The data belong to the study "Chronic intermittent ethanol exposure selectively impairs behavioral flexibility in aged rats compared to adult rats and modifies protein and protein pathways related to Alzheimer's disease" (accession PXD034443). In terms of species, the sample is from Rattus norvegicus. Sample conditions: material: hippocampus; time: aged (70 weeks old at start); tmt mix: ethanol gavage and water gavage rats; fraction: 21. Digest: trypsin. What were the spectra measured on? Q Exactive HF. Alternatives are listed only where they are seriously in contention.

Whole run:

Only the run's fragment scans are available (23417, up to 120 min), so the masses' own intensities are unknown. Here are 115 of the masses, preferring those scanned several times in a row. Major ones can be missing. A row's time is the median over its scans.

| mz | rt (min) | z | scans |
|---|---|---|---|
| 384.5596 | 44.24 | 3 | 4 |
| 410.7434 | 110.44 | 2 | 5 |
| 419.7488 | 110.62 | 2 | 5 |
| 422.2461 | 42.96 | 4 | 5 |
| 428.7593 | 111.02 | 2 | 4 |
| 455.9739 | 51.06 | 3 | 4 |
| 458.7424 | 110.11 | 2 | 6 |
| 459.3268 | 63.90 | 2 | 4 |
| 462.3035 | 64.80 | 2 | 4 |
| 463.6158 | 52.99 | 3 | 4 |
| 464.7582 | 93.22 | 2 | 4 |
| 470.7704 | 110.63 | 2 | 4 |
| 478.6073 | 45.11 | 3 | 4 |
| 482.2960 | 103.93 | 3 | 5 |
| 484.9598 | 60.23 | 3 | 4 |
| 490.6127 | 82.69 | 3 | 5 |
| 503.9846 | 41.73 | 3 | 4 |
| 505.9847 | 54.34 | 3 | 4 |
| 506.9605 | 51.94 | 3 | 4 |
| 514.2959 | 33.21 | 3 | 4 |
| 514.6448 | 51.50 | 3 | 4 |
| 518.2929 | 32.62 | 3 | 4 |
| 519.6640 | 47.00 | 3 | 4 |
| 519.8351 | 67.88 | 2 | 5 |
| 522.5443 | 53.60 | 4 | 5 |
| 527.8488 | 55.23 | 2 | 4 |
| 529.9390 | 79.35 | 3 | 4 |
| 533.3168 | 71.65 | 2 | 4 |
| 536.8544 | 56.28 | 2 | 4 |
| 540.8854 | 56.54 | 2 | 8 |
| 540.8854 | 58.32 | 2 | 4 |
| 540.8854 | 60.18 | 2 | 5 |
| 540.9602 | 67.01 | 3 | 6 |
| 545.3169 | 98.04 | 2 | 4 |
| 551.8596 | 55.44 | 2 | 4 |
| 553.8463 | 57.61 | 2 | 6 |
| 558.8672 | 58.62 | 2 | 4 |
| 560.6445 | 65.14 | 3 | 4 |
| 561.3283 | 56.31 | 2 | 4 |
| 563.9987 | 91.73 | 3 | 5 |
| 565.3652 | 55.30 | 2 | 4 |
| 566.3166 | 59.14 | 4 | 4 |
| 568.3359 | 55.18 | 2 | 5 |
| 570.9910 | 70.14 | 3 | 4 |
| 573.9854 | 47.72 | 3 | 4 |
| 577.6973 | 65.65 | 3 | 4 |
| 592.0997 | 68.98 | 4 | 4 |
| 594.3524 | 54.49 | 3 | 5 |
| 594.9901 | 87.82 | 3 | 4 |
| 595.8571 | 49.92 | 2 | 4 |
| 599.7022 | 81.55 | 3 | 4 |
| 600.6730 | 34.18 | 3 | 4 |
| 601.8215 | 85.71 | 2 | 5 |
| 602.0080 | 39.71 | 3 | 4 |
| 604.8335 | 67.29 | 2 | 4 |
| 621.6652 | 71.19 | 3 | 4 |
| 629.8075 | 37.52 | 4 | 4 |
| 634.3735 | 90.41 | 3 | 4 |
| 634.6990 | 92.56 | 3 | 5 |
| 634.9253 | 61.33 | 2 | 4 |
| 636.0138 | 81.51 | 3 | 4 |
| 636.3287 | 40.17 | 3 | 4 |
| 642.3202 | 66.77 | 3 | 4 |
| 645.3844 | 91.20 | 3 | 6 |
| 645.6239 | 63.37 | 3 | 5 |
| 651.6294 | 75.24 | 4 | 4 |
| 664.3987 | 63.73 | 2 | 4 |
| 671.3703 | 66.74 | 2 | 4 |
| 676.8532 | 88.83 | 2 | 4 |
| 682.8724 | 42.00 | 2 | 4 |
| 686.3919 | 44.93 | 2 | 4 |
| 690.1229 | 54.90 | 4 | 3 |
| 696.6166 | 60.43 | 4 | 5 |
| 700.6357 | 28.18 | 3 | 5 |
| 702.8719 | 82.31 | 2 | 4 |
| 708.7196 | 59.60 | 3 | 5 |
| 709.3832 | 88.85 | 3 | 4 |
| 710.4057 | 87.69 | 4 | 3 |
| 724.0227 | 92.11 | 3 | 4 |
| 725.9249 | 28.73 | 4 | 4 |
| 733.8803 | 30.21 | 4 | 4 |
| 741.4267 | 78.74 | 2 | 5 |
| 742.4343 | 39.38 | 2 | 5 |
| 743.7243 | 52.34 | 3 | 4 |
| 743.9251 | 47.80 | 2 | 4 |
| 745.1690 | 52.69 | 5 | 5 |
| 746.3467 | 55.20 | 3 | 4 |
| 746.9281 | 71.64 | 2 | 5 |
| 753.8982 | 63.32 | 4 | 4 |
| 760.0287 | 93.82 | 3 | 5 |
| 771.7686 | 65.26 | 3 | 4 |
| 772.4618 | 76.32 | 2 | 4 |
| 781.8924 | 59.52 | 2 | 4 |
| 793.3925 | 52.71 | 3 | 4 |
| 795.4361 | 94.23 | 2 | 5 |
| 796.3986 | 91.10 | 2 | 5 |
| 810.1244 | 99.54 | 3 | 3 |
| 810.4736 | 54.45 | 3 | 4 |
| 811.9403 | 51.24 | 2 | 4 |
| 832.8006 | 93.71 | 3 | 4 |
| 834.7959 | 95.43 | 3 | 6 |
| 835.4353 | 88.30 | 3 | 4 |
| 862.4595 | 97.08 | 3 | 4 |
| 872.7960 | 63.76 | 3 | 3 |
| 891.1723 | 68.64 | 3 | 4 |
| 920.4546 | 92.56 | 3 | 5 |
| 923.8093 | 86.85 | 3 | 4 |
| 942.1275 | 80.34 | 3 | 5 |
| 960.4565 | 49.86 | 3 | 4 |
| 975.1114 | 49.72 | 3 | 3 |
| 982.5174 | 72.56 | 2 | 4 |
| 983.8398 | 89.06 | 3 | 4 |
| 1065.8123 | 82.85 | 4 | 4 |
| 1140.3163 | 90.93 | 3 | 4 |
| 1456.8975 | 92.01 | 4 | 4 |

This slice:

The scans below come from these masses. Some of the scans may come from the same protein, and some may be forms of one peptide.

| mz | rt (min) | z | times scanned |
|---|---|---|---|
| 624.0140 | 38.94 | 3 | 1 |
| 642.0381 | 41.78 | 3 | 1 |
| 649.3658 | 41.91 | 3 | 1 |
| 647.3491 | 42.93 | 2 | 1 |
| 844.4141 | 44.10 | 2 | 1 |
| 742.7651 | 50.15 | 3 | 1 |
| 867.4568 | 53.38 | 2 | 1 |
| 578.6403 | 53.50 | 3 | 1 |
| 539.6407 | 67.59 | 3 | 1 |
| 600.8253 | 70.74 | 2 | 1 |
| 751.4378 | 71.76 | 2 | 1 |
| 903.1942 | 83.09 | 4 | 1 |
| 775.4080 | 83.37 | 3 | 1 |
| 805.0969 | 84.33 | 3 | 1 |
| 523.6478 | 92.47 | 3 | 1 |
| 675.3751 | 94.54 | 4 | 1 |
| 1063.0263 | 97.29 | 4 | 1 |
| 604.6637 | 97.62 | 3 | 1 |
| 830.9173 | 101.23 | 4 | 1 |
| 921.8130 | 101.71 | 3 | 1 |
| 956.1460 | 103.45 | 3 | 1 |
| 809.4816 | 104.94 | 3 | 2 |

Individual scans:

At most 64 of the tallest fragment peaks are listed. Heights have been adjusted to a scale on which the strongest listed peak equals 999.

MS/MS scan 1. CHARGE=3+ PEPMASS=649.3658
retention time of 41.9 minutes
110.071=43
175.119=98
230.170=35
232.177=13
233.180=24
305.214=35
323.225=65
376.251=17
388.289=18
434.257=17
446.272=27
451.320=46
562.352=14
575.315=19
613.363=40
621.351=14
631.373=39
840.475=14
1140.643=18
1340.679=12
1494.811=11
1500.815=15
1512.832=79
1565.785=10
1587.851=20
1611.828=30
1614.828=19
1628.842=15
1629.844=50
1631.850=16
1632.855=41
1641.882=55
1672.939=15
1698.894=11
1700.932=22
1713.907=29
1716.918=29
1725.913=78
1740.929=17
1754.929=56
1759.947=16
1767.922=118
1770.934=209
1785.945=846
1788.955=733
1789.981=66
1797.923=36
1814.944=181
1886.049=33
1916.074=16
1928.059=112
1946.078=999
Possible peptides:
- [TMTpro]-EGSPLK[TMTpro]EESLAR and a sodium ion in place of a proton (+21.982 Da), position not fixed by the fragments - 0.40
- something else - 0.60
Peak labels:
  175.119 y1
  446.272 y4
  575.315 y5
  1512.832 y11
  434.257 b1
  1500.815 b8
  1587.851 b9
  1700.932 b10
  1494.811 y11-H2O
  1754.929 b11-NH3
  1672.939 a10
  1946.078 precursor
  305.214 intact tag

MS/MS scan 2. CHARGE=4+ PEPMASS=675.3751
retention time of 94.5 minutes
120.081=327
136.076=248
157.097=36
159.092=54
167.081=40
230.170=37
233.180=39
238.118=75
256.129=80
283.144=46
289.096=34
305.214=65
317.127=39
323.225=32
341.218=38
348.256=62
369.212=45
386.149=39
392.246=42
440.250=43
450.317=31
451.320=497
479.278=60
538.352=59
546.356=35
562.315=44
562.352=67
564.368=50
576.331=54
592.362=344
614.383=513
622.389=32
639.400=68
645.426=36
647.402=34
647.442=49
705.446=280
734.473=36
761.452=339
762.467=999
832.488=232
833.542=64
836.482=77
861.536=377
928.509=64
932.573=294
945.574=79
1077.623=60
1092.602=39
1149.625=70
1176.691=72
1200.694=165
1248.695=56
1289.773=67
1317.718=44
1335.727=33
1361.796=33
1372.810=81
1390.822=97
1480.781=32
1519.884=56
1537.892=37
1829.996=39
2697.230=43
Possible peptides:
- [TMTpro]-SSLIGVAC[Carbamidomethyl]GVSYPSALAFYK[TMTpro] - 0.99
Peak labels:
  451.320 y1
  614.383 y2
  761.452 y3
  832.488 y4
  945.574 y5
  1200.694 y8
  392.246 b1
  479.278 b2
  592.362 b3
  705.446 b4
  762.467 b5
  861.536 b6
  932.573 b7
  1092.602 b8
  1149.625 b9
  1248.695 b10
  1335.727 b11
  1317.718 b11-H2O
  1480.781 b12-H2O
  564.368 a3
  734.473 a5
  833.542 a6
  157.097 int. GV
  238.118 int. PSA-H2O
  256.129 int. PSA
  289.096 int. AC[Carbamidomethyl]G
  317.127 int. C[Carbamidomethyl]GV
  341.218 int. IGVA
  369.212 int. PSAL
  440.250 int. PSALA
  120.081 imm. F
  136.076 imm. Y
  305.214 intact tag

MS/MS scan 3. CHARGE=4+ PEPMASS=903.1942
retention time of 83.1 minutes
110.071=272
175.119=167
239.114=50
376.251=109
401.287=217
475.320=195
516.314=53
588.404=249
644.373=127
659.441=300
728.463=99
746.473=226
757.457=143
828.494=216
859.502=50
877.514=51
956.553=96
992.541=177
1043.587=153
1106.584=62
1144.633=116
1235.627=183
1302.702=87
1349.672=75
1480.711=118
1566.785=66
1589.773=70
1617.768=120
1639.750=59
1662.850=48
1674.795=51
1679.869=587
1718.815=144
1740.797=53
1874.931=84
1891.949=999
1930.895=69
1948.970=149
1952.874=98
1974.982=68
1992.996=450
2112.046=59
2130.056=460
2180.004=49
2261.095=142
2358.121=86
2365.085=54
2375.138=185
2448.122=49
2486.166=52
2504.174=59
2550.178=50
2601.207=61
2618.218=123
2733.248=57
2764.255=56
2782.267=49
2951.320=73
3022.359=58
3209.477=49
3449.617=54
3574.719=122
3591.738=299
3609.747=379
Possible peptides: no reliable match

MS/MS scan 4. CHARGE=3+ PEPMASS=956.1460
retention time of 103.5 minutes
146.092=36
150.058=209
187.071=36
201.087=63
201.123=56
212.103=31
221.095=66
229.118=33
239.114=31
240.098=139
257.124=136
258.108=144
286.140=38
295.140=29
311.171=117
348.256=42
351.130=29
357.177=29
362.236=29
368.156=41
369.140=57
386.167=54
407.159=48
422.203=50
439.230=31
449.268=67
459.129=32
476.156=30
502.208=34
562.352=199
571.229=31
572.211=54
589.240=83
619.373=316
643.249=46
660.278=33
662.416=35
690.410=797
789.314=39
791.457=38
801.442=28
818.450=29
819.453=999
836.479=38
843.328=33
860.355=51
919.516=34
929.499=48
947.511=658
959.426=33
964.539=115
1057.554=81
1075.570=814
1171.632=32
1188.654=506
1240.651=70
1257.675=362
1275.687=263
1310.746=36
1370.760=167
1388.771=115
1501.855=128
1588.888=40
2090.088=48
Possible peptides:
- [TMTpro]-GSLGAEQQLSLISGC[Carbamidomethyl]GNLAEAVEGAM - 0.99
Peak labels:
  150.058 y1
  221.095 y2
  407.159 y4
  362.236 b1
  449.268 b2
  562.352 b3
  619.373 b4
  690.410 b5
  819.453 b6
  947.511 b7
  1075.570 b8
  1188.654 b9
  1275.687 b10
  1388.771 b11
  1501.855 b12
  1588.888 b13
  2090.088 b18
  801.442 b6-H2O
  929.499 b7-H2O
  1057.554 b8-H2O
  1171.632 b9-NH3
  1257.675 b10-H2O
  1370.760 b11-H2O
  662.416 a5
  791.457 a6
  919.516 a7
  187.071 int. EG
  201.087 int. AE
  201.123 int. SL
  229.118 int. VE
  240.098 int. EQ-H2O
  257.124 int. QQ
  258.108 int. EQ
  286.140 int. VEG
  357.177 int. AVEG
  368.156 int. EQQ-H2O
  386.167 int. EQQ

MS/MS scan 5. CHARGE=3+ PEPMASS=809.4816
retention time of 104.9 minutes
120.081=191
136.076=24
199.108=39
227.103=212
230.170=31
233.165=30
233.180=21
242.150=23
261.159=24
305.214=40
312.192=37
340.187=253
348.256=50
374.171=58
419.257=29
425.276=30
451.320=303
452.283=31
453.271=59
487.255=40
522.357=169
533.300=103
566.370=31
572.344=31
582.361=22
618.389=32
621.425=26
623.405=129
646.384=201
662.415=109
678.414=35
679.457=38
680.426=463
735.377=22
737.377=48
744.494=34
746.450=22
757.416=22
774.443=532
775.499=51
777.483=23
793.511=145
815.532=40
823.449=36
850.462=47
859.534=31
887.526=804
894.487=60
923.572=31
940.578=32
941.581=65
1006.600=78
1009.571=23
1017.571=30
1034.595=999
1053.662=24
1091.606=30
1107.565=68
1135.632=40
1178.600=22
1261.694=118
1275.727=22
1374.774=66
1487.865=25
Possible peptides:
- [TMTpro]-NNLQLFPELLFLGTAK[TMTpro] - 0.99
Peak labels:
  451.320 y1
  522.357 y2
  623.405 y3
  680.426 y4
  793.511 y5
  940.578 y6
  1053.662 y7
  419.257 b1
  533.300 b2
  646.384 b3
  774.443 b4
  887.526 b5
  1034.595 b6
  662.415 y4-H2O
  775.499 y5-H2O
  757.416 b4-NH3
  1017.571 b6-NH3
  618.389 a3
  746.450 a4
  859.534 a5
  1006.600 a6
  199.108 int. PE-CO
  227.103 int. PE
  233.165 int. LF-CO
  242.150 int. LQ
  261.159 int. LF
  340.187 int. PEL
  374.171 int. FPE
  453.271 int. PELL
  487.255 int. LFPE
  120.081 imm. F
  305.214 intact tag

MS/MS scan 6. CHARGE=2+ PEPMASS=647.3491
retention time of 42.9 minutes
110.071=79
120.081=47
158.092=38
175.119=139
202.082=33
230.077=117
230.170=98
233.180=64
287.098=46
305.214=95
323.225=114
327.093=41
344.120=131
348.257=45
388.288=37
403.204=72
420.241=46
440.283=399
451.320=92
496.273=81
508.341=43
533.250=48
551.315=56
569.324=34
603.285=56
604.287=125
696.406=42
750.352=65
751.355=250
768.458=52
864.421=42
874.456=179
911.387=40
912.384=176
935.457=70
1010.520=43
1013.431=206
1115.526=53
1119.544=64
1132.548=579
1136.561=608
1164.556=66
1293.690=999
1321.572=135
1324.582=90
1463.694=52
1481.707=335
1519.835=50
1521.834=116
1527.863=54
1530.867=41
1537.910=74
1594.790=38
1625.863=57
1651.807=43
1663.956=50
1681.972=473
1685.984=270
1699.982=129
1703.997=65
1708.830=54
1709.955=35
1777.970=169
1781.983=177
Possible peptides:
- [TMTpro]-DNIC[Carbamidomethyl]GALAR - 0.90
Peak labels:
  175.119 y1
  874.456 y8
  420.241 b1
  864.421 b5
  935.457 b6
  158.092 y1-NH3
  1293.690 precursor
  305.214 intact tag

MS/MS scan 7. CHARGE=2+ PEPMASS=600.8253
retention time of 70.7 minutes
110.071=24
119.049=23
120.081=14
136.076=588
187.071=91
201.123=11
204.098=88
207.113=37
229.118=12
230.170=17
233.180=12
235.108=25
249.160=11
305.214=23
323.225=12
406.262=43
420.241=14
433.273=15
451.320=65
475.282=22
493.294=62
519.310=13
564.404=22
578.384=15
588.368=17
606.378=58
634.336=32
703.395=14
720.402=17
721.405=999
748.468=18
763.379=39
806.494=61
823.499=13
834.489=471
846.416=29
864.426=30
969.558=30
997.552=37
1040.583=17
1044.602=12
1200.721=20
Possible peptides:
- [TMTpro]-TSLDLYAN - 0.99
Peak labels:
  204.098 y2
  406.262 b1
  493.294 b2
  606.378 b3
  721.405 b4
  834.489 b5
  997.552 b6
  187.071 y2-NH3
  475.282 b2-H2O
  588.368 b3-H2O
  703.395 b4-H2O
  578.384 a3
  806.494 a5
  969.558 a6
  201.123 int. SL
  207.113 int. YA-CO
  229.118 int. LD
  235.108 int. YA
  136.076 imm. Y
  305.214 intact tag

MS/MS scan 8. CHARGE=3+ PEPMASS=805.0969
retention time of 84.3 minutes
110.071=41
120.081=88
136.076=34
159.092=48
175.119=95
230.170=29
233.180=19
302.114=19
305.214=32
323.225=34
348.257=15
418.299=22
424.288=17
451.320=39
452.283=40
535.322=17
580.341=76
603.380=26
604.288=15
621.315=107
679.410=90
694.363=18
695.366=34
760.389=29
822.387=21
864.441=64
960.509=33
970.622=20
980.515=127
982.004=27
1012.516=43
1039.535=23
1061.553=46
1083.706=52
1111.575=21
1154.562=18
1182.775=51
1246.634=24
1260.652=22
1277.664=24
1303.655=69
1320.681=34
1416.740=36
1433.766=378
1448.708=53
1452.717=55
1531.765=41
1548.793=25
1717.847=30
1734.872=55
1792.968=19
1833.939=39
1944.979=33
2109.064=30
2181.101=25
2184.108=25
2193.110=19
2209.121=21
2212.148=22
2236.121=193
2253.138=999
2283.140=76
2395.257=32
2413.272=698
Possible peptides:
- [TMTpro]-FQVWDLGGQTSIRPYWR - 0.99
Peak labels:
  175.119 y1
  621.315 y4
  1320.681 y11
  1433.766 y12
  1548.793 y13
  1734.872 y14
  1833.939 y15
  452.283 b1
  580.341 b2
  679.410 b3
  980.515 b5
  1792.968 b13
  604.288 y4-NH3
  760.389 y5-NH3
  960.509 y7-NH3
  1061.553 y8-NH3
  1246.634 y10-NH3
  1303.655 y11-NH3
  1416.740 y12-NH3
  1531.765 y13-NH3
  1717.847 y14-NH3
  1944.979 y16-NH3
  1111.575 b16-NH3++
  424.288 a1
  2413.272 precursor
  120.081 imm. F
  136.076 imm. Y
  159.092 imm. W
  305.214 intact tag

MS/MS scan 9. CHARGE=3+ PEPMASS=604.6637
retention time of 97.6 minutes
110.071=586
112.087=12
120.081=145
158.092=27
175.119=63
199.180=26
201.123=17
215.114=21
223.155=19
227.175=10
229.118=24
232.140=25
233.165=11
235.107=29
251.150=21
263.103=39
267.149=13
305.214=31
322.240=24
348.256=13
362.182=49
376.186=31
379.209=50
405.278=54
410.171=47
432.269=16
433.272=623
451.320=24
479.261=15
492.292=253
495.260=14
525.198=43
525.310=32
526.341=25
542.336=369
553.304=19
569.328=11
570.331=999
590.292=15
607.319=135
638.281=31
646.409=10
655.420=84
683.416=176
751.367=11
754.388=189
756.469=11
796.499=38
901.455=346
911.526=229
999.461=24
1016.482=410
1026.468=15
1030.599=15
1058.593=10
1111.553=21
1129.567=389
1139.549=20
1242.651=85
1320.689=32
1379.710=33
Possible peptides:
- [TMTpro]-QHLLDFFDIFGR - 0.99
Peak labels:
  175.119 y1
  232.140 y2
  379.209 y3
  492.292 y4
  607.319 y5
  754.388 y6
  901.455 y7
  1016.482 y8
  1129.567 y9
  1242.651 y10
  1379.710 y11
  433.272 b1
  570.331 b2
  683.416 b3
  796.499 b4
  911.526 b5
  1058.593 b6
  1320.689 b8
  158.092 y1-NH3
  215.114 y2-NH3
  362.182 y3-NH3
  590.292 y5-NH3
  999.461 y8-NH3
  1111.553 y9-H2O
  553.304 b2-NH3
  405.278 a1
  542.336 a2
  655.420 a3
  1030.599 a6
  199.180 int. LL-CO
  201.123 int. LD-CO
  223.155 int. HL-CO
  227.175 int. LL
  229.118 int. LD
  235.107 int. DF-CO
  251.150 int. HL
  263.103 int. DF
  376.186 int. LDF
  410.171 int. DFF
  479.261 int. HLLD
  525.198 int. DFFD
  110.071 imm. H
  112.087 imm. R-NH3
  120.081 imm. F
  305.214 intact tag

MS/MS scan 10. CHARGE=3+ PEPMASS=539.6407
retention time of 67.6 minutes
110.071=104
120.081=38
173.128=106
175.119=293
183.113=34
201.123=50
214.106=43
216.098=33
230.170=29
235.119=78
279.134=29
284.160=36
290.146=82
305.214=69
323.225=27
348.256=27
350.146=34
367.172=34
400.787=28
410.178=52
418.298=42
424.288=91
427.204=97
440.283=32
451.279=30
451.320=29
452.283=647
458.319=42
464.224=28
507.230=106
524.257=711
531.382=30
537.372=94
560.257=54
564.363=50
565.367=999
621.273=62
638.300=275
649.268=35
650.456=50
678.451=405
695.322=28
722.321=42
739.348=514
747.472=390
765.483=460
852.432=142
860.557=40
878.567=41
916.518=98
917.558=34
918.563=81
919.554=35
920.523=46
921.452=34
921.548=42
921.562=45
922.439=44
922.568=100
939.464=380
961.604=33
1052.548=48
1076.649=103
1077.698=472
Possible peptides:
- [TMTpro]-FLISLTNPHDR - 0.99
Peak labels:
  175.119 y1
  290.146 y2
  427.204 y3
  214.106 y3++
  524.257 y4
  638.300 y5
  739.348 y6
  852.432 y7
  939.464 y8
  1052.548 y9
  452.283 b1
  565.367 b2
  678.451 b3
  765.483 b4
  878.567 b5
  410.178 y3-NH3
  507.230 y4-NH3
  621.273 y5-NH3
  722.321 y6-NH3
  921.452 y8-H2O
  922.439 y8-NH3
  747.472 b4-H2O
  860.557 b5-H2O
  961.604 b6-H2O
  424.288 a1
  537.372 a2
  650.456 a3
  173.128 int. IS-CO
  183.113 int. IS-H2O
  201.123 int. IS
  216.098 int. TN
  235.119 int. PH
  350.146 int. PHD
  110.071 imm. H
  120.081 imm. F
  305.214 intact tag

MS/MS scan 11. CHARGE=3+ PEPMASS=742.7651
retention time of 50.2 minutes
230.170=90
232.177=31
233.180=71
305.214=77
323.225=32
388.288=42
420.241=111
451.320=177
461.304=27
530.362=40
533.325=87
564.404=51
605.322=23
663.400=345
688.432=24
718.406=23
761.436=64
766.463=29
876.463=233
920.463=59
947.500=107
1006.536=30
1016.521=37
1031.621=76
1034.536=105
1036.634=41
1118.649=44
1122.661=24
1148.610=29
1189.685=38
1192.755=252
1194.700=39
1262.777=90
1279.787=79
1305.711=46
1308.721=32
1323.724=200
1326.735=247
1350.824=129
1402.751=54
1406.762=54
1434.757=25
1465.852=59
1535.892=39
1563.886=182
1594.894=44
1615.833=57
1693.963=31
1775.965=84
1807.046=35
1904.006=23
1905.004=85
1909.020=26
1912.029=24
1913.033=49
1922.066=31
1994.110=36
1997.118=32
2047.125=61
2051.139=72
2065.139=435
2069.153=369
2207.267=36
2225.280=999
Possible peptides:
- [TMTpro]-DLVEDASPK[TMTpro]PDK[TMTpro] - 0.99
Peak labels:
  451.320 y1
  663.400 y3
  1192.755 y5
  1279.787 y6
  1350.824 y7
  1465.852 y8
  1594.894 y9
  1693.963 y10
  1807.046 y11
  420.241 b1
  533.325 b2
  761.436 b4
  876.463 b5
  947.500 b6
  1034.536 b7
  1563.886 b9
  1775.965 b11
  1016.521 b7-H2O
  1006.536 a7
  1535.892 a9
  688.432 int. ASPK[TMTpro]
  305.214 intact tag

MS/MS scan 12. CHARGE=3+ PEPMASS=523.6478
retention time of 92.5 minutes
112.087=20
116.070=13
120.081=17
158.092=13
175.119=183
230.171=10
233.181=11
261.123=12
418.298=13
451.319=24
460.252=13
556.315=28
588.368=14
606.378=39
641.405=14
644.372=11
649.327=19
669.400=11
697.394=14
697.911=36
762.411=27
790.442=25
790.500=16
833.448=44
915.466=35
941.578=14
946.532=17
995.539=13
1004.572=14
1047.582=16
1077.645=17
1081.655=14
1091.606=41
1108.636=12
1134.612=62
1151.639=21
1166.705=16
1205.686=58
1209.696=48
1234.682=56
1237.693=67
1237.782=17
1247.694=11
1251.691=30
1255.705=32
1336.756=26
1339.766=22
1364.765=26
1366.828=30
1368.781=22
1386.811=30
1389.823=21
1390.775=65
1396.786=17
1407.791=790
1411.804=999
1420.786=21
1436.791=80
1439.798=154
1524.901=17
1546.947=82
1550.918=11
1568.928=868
Possible peptides: no reliable match

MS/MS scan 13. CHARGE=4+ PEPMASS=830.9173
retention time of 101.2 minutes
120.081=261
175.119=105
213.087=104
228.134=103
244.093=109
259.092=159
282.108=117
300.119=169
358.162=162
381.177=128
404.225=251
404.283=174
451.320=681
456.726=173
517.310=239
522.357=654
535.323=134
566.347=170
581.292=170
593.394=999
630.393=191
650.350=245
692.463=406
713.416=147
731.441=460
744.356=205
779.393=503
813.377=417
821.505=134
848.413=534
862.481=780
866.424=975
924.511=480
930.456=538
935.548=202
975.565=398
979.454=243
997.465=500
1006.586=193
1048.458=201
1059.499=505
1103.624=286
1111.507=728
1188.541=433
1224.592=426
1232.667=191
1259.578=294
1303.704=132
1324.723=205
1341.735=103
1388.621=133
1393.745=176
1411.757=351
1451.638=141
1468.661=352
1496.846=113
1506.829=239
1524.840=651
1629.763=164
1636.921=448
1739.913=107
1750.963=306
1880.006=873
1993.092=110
Possible peptides:
- [TMTpro]-VMDESMNLEDIPDSVSTFANEVAAK[TMTpro] - 0.99
Peak labels:
  451.320 y1
  522.357 y2
  593.394 y3
  692.463 y4
  821.505 y5
  935.548 y6
  1006.586 y7
  1341.735 y10
  1739.913 y14
  404.283 b1
  535.323 b2
  650.350 b3
  779.393 b4
  866.424 b5
  997.465 b6
  1111.507 b7
  1224.592 b8
  1468.661 b10
  517.310 b2-H2O
  848.413 b5-H2O
  979.454 b6-H2O
  1451.638 b10-NH3
  213.087 int. PD
  228.134 int. NL
  244.093 int. NE
  282.108 int. PDS-H2O
  300.119 int. PDS
  358.162 int. LED
  120.081 imm. F

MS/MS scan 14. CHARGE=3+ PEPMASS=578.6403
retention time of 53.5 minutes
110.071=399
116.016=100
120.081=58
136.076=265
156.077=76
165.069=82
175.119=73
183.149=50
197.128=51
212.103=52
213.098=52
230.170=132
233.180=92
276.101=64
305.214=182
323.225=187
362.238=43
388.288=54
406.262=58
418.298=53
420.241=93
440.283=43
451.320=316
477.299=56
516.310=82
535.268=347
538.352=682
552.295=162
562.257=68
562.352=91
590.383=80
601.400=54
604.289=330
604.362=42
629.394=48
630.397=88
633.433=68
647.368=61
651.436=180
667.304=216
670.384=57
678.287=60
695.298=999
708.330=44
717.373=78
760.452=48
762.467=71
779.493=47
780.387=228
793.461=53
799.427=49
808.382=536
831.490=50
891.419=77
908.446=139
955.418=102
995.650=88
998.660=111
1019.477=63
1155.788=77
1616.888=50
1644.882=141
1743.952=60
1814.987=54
Possible peptides:
- [TMTpro]-DDC[Carbamidomethyl]LM[Oxidation]QLSK[TMTpro] - 0.99
Peak labels:
  451.320 y1
  538.352 y2
  651.436 y3
  779.493 y4
  420.241 b1
  535.268 b2
  695.298 b3
  808.382 b4
  955.418 b5
  762.467 y4-NH3
  891.419 b5-CH4SO
  1019.477 b6-CH4SO
  667.304 a3
  780.387 a4
  276.101 int. M[Oxidation]Q
  305.214 intact tag

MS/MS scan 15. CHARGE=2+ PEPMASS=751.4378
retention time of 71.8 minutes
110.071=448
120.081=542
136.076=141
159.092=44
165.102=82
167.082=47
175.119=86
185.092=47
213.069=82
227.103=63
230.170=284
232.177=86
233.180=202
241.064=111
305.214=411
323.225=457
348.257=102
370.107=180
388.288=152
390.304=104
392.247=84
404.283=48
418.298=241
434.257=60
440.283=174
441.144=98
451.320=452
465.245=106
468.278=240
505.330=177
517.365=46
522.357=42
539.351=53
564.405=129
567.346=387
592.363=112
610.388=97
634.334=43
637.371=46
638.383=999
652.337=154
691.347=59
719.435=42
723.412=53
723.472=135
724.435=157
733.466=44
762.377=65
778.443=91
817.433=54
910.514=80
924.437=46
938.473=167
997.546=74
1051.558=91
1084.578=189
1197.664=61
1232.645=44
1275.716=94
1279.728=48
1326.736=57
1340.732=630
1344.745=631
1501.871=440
Possible peptides:
- [TMTpro]-LSSWC[Carbamidomethyl]LK[TMTpro] - 0.99
Peak labels:
  451.320 y1
  564.405 y2
  724.435 y3
  910.514 y4
  997.546 y5
  1084.578 y6
  418.298 b1
  505.330 b2
  592.363 b3
  778.443 b4
  938.473 b5
  1051.558 b6
  390.304 a1
  1501.871 precursor
  159.092 imm. W
  305.214 intact tag

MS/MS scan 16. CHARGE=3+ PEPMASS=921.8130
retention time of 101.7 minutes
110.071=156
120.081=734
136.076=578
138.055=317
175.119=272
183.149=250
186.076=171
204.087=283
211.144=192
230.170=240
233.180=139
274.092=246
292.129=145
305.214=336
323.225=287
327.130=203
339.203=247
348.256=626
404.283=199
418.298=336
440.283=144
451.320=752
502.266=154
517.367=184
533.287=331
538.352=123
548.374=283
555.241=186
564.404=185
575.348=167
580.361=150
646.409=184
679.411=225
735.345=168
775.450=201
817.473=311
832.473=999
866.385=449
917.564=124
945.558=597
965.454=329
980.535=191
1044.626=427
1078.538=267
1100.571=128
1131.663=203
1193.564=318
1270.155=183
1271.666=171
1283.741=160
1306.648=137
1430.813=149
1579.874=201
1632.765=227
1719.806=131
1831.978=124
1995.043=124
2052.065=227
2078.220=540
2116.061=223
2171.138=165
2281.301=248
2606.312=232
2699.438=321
Possible peptides:
- [TMTpro]-LVEEGIVSPNDLDLVMSDGLGMR - 0.99
Peak labels:
  175.119 y1
  533.287 y5
  735.345 y7
  866.385 y8
  965.454 y9
  1078.538 y10
  1193.564 y11
  1306.648 y12
  1632.765 y15
  1719.806 y16
  418.298 b1
  517.367 b2
  646.409 b3
  775.450 b4
  832.473 b5
  945.558 b6
  1044.626 b7
  1131.663 b8
  917.564 a6
  327.130 int. PND
  555.241 int. PNDLD
  305.214 intact tag

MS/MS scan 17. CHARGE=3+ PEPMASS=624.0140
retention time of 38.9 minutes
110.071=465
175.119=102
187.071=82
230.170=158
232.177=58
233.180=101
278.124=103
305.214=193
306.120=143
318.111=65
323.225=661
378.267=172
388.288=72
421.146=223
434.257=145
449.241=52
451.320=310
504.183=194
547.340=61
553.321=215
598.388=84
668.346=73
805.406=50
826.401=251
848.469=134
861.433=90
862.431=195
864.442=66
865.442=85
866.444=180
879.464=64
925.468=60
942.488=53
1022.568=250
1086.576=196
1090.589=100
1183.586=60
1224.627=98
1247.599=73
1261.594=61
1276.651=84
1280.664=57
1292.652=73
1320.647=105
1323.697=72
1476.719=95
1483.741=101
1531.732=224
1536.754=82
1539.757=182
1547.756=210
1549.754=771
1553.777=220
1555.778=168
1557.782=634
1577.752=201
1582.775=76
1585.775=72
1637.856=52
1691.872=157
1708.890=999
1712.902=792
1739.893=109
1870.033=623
Possible peptides: none found

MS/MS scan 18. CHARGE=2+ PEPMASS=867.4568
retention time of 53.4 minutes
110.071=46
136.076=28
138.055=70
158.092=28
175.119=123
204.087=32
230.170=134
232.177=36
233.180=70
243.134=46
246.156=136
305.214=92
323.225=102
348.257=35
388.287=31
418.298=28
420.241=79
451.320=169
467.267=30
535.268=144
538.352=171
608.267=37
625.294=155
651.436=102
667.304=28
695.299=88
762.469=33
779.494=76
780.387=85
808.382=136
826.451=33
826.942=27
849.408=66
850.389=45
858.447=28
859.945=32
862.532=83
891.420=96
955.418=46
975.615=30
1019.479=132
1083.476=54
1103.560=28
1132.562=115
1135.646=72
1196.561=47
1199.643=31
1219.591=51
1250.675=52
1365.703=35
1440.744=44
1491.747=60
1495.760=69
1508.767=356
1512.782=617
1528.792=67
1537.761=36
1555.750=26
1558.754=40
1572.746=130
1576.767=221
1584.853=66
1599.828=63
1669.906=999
Same neutral mass as scan 14, in a different charge state and at about the same time. The peaks in common include scan 14's b2, b3, b4, b5, y1, y2, y3 and y4.
Possible peptides:
- [TMTpro]-DDC[Carbamidomethyl]LM[Oxidation]QLSK[TMTpro] - 0.99
Peak labels:
  451.320 y1
  538.352 y2
  651.436 y3
  779.494 y4
  1199.643 y7
  420.241 b1
  535.268 b2
  695.299 b3
  808.382 b4
  955.418 b5
  1083.476 b6
  1196.561 b7
  762.469 y4-NH3
  862.532 y5-CH4SO
  975.615 y6-CH4SO
  1135.646 y7-CH4SO
  1250.675 y8-CH4SO
  891.420 b5-CH4SO
  1019.479 b6-CH4SO
  1132.562 b7-CH4SO
  1219.591 b8-CH4SO
  667.304 a3
  780.387 a4
  858.447 precursor-H2O++
  305.214 intact tag

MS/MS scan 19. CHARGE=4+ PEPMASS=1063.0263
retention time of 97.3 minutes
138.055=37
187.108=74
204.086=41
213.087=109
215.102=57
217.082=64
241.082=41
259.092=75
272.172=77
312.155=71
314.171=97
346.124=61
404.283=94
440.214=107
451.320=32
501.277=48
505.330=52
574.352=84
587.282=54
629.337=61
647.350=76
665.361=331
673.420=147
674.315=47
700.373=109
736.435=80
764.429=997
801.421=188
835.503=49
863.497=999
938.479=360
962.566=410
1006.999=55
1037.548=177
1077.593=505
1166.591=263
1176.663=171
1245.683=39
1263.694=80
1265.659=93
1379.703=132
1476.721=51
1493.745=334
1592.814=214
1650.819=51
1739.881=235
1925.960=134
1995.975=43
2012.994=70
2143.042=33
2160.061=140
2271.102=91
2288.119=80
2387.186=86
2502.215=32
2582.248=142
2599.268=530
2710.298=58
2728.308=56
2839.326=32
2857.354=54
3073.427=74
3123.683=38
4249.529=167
Possible peptides:
- [TMTpro]-VTC[Carbamidomethyl]VVVDVSEEEPDVQFSWFVNNVEVHTAQTQPR - 0.99
Peak labels:
  272.172 y2
  501.277 y4
  629.337 y5
  700.373 y6
  801.421 y7
  938.479 y8
  1037.548 y9
  1166.591 y10
  1265.659 y11
  1379.703 y12
  1493.745 y13
  1592.814 y14
  1739.881 y15
  1925.960 y16
  2012.994 y17
  1006.999 y17++
  2160.061 y18
  2288.119 y19
  2387.186 y20
  2502.215 y21
  2599.268 y22
  2728.308 y23
  2857.354 y24
  3073.427 y26
  404.283 b1
  505.330 b2
  665.361 b3
  764.429 b4
  863.497 b5
  962.566 b6
  1077.593 b7
  1176.663 b8
  1263.694 b9
  1650.819 b12
  1476.721 y13-NH3
  1995.975 y17-NH3
  2143.042 y18-NH3
  2271.102 y19-NH3
  2582.248 y22-NH3
  2710.298 y23-H2O
  2839.326 y24-H2O
  647.350 b3-H2O
  1245.683 b9-H2O
  736.435 a4
  835.503 a5
  187.108 int. VS
  213.087 int. PD
  215.102 int. VD
  217.082 int. SE
  241.082 int. EE-H2O
  259.092 int. EE
  312.155 int. PDV
  314.171 int. VVD
  346.124 int. SEE
  440.214 int. PDVQ
  587.282 int. PDVQF
  674.315 int. PDVQFS

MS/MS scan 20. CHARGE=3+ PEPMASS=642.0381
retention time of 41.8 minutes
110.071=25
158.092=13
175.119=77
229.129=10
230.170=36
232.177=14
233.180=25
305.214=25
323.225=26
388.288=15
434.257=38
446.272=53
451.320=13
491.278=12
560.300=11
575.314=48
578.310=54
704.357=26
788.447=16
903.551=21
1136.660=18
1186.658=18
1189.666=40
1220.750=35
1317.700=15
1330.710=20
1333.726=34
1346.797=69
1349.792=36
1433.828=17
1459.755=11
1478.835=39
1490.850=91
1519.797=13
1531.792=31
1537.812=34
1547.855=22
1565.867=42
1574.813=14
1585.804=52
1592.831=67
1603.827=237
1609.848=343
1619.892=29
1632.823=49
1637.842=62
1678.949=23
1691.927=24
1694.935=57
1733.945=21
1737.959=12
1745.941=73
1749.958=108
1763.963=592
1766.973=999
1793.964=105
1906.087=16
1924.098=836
Possible peptides:
- [TMTpro]-EGSPLK[TMTpro]EESLAR - 0.99
Peak labels:
  175.119 y1
  446.272 y4
  575.314 y5
  704.357 y6
  1136.660 y7
  1346.797 y9
  1433.828 y10
  1490.850 y11
  434.257 b1
  491.278 b2
  578.310 b3
  788.447 b5
  1220.750 b6
  1349.792 b7
  1478.835 b8
  1565.867 b9
  1678.949 b10
  158.092 y1-NH3
  229.129 y2-NH3
  560.300 b3-H2O
  1547.855 b9-H2O
  1924.098 precursor
  305.214 intact tag

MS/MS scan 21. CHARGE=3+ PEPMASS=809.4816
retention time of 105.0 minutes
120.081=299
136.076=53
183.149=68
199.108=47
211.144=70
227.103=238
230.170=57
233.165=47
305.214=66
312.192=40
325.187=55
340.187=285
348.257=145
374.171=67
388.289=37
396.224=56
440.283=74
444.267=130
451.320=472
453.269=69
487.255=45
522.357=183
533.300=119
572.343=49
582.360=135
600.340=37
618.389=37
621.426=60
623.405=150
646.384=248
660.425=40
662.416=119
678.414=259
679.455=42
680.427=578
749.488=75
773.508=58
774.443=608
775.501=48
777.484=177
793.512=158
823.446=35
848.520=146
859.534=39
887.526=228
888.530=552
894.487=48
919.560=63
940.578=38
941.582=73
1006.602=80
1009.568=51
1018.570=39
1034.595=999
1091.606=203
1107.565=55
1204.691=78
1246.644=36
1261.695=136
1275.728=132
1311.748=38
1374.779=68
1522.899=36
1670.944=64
The same precursor as scan 5 and at about the same time. Recurring here: scan 5's b5, b6, y1, y2, y3, y4, y5 and y6.
Possible peptides:
- [TMTpro]-NNLQLFPELLFLGTAK[TMTpro] - 0.99
Peak labels:
  451.320 y1
  522.357 y2
  623.405 y3
  680.427 y4
  793.512 y5
  940.578 y6
  533.300 b2
  646.384 b3
  774.443 b4
  887.526 b5
  1034.595 b6
  662.416 y4-H2O
  775.501 y5-H2O
  618.389 a3
  859.534 a5
  1006.602 a6
  199.108 int. PE-CO
  227.103 int. PE
  340.187 int. PEL
  374.171 int. FPE
  453.269 int. PELL
  487.255 int. LFPE
  600.340 int. PELLF
  120.081 imm. F
  305.214 intact tag

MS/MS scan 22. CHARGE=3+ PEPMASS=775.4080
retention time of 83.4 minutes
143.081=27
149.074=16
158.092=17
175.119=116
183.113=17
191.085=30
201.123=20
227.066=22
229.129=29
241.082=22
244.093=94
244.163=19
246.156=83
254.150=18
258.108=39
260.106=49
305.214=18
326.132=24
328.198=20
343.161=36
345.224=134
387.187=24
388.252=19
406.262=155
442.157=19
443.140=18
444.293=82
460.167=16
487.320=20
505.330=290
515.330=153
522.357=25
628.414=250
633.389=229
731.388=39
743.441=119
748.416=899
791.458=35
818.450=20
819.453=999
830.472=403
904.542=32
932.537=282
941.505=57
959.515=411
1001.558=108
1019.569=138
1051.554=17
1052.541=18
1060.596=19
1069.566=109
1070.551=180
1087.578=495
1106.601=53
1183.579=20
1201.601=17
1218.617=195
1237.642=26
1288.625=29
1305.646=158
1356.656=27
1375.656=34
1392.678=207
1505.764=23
Possible peptides:
- [TMTpro]-TVQDALSSMQESDIAVVAR - 0.99
Peak labels:
  175.119 y1
  246.156 y2
  345.224 y3
  444.293 y4
  515.330 y5
  628.414 y6
  743.441 y7
  830.472 y8
  959.515 y9
  1087.578 y10
  1218.617 y11
  1305.646 y12
  1392.678 y13
  1505.764 y14
  406.262 b1
  505.330 b2
  633.389 b3
  748.416 b4
  819.453 b5
  932.537 b6
  1019.569 b7
  1106.601 b8
  1237.642 b9
  158.092 y1-NH3
  229.129 y2-NH3
  328.198 y3-NH3
  941.505 y9-H2O
  1069.566 y10-H2O
  1070.551 y10-NH3
  1288.625 y12-NH3
  1375.656 y13-NH3
  487.320 b2-H2O
  731.388 b4-NH3
  1001.558 b7-H2O
  791.458 a5
  904.542 a6
  183.113 int. LS-H2O
  201.123 int. LS
  244.093 int. QD
  258.108 int. QE
  260.106 int. MQ
  343.161 int. VQD
  387.187 int. DALS
  460.167 int. QESD
  305.214 intact tag

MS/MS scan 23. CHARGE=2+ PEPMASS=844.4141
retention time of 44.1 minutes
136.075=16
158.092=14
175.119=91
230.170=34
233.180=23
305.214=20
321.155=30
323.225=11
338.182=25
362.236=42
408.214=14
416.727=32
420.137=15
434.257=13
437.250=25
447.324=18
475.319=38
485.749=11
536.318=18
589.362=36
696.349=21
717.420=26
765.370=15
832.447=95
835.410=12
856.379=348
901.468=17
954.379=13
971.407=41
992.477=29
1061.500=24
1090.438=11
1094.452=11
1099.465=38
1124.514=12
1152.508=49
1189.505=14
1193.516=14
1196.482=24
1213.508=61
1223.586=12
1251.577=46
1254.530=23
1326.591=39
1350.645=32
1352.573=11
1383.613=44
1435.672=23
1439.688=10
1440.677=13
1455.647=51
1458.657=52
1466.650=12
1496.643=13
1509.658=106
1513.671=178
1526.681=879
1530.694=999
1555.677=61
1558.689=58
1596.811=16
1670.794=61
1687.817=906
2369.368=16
Possible peptides:
- [TMTpro]-GLNQDC[Carbamidomethyl]C[Carbamidomethyl]VVYR - 0.99
Peak labels:
  175.119 y1
  338.182 y2
  437.250 y3
  536.318 y4
  696.349 y5
  856.379 y6
  971.407 y7
  1099.465 y8
  1213.508 y9
  1326.591 y10
  362.236 b1
  475.319 b2
  589.362 b3
  717.420 b4
  832.447 b5
  992.477 b6
  1152.508 b7
  1251.577 b8
  1350.645 b9
  158.092 y1-NH3
  321.155 y2-NH3
  954.379 y7-NH3
  1196.482 y9-NH3
  447.324 a2
  1124.514 a7
  1223.586 a8
  835.410 precursor-H2O++
  1687.817 precursor
  420.137 int. C[Carbamidomethyl]C[Carbamidomethyl]V
  136.075 imm. Y
  305.214 intact tag

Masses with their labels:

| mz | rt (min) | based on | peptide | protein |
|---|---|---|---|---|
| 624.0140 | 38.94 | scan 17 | unlabelled | - |
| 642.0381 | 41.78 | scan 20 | [TMTpro]-EGSPLK[TMTpro]EESLAR | Ermn |
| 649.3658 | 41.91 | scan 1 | [TMTpro]-EGSPLK[TMTpro]EESLAR, carrying a sodium ion in place of a proton (+21.982 Da) at an undetermined site (only a guess) | Ermn, if the peptide is right |
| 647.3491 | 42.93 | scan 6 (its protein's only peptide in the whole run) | [TMTpro]-DNIC[Carbamidomethyl]GALAR | Ipo4 (rests on one peptide) |
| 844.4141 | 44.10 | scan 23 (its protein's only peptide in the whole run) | [TMTpro]-GLNQDC[Carbamidomethyl]C[Carbamidomethyl]VVYR | Araf (rests on one peptide) |
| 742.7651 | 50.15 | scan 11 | [TMTpro]-DLVEDASPK[TMTpro]PDK[TMTpro] | Sphkap |
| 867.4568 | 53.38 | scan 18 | [TMTpro]-DDC[Carbamidomethyl]LM[Oxidation]QLSK[TMTpro] | Cryl1 |
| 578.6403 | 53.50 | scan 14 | [TMTpro]-DDC[Carbamidomethyl]LM[Oxidation]QLSK[TMTpro] | Cryl1 |
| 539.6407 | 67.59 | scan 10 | [TMTpro]-FLISLTNPHDR | Gbf1 |
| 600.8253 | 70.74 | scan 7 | [TMTpro]-TSLDLYAN | Idh3g |
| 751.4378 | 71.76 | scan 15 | [TMTpro]-LSSWC[Carbamidomethyl]LK[TMTpro] | Tsc1 |
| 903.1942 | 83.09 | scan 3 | unlabelled | - |
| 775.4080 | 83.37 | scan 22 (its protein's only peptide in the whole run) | [TMTpro]-TVQDALSSMQESDIAVVAR | Apoc3 (rests on one peptide) |
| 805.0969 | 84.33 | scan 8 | [TMTpro]-FQVWDLGGQTSIRPYWR | Arl1 |
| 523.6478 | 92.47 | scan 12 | unlabelled | - |
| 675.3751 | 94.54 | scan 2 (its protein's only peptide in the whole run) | [TMTpro]-SSLIGVAC[Carbamidomethyl]GVSYPSALAFYK[TMTpro] | Tmem126b (rests on one peptide) |
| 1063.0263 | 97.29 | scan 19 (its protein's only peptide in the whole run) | [TMTpro]-VTC[Carbamidomethyl]VVVDVSEEEPDVQFSWFVNNVEVHTAQTQPR | Igh-1a (rests on one peptide) |
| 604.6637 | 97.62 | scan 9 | [TMTpro]-QHLLDFFDIFGR | Tsc1 |
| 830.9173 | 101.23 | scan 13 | [TMTpro]-VMDESMNLEDIPDSVSTFANEVAAK[TMTpro] | Sphkap |
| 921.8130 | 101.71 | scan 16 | [TMTpro]-LVEEGIVSPNDLDLVMSDGLGMR | Cryl1 |
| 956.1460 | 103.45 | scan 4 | [TMTpro]-GSLGAEQQLSLISGC[Carbamidomethyl]GNLAEAVEGAM | Cryl1 |
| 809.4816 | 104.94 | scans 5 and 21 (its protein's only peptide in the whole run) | [TMTpro]-NNLQLFPELLFLGTAK[TMTpro] | Slit2 (rests on one peptide) |

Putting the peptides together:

- Scans 4, 14, 16 and 18: 3 peptides of Lambda-crystallin homolog (Cryl1, Q811X6). These scans cover residues 64-89, 209-231 and 303-311 of its 319 residues.
- Scans 9 and 15: 2 peptides of Hamartin (Tsc1, Q9Z136). These scans cover residues 149-167 of its 1163 residues.
- Scans 11 and 13: 2 peptides of A-kinase anchor protein SPHKAP (Sphkap, P0C6C0). These scans cover residues 764-775 and 1002-1026 of its 1683 residues.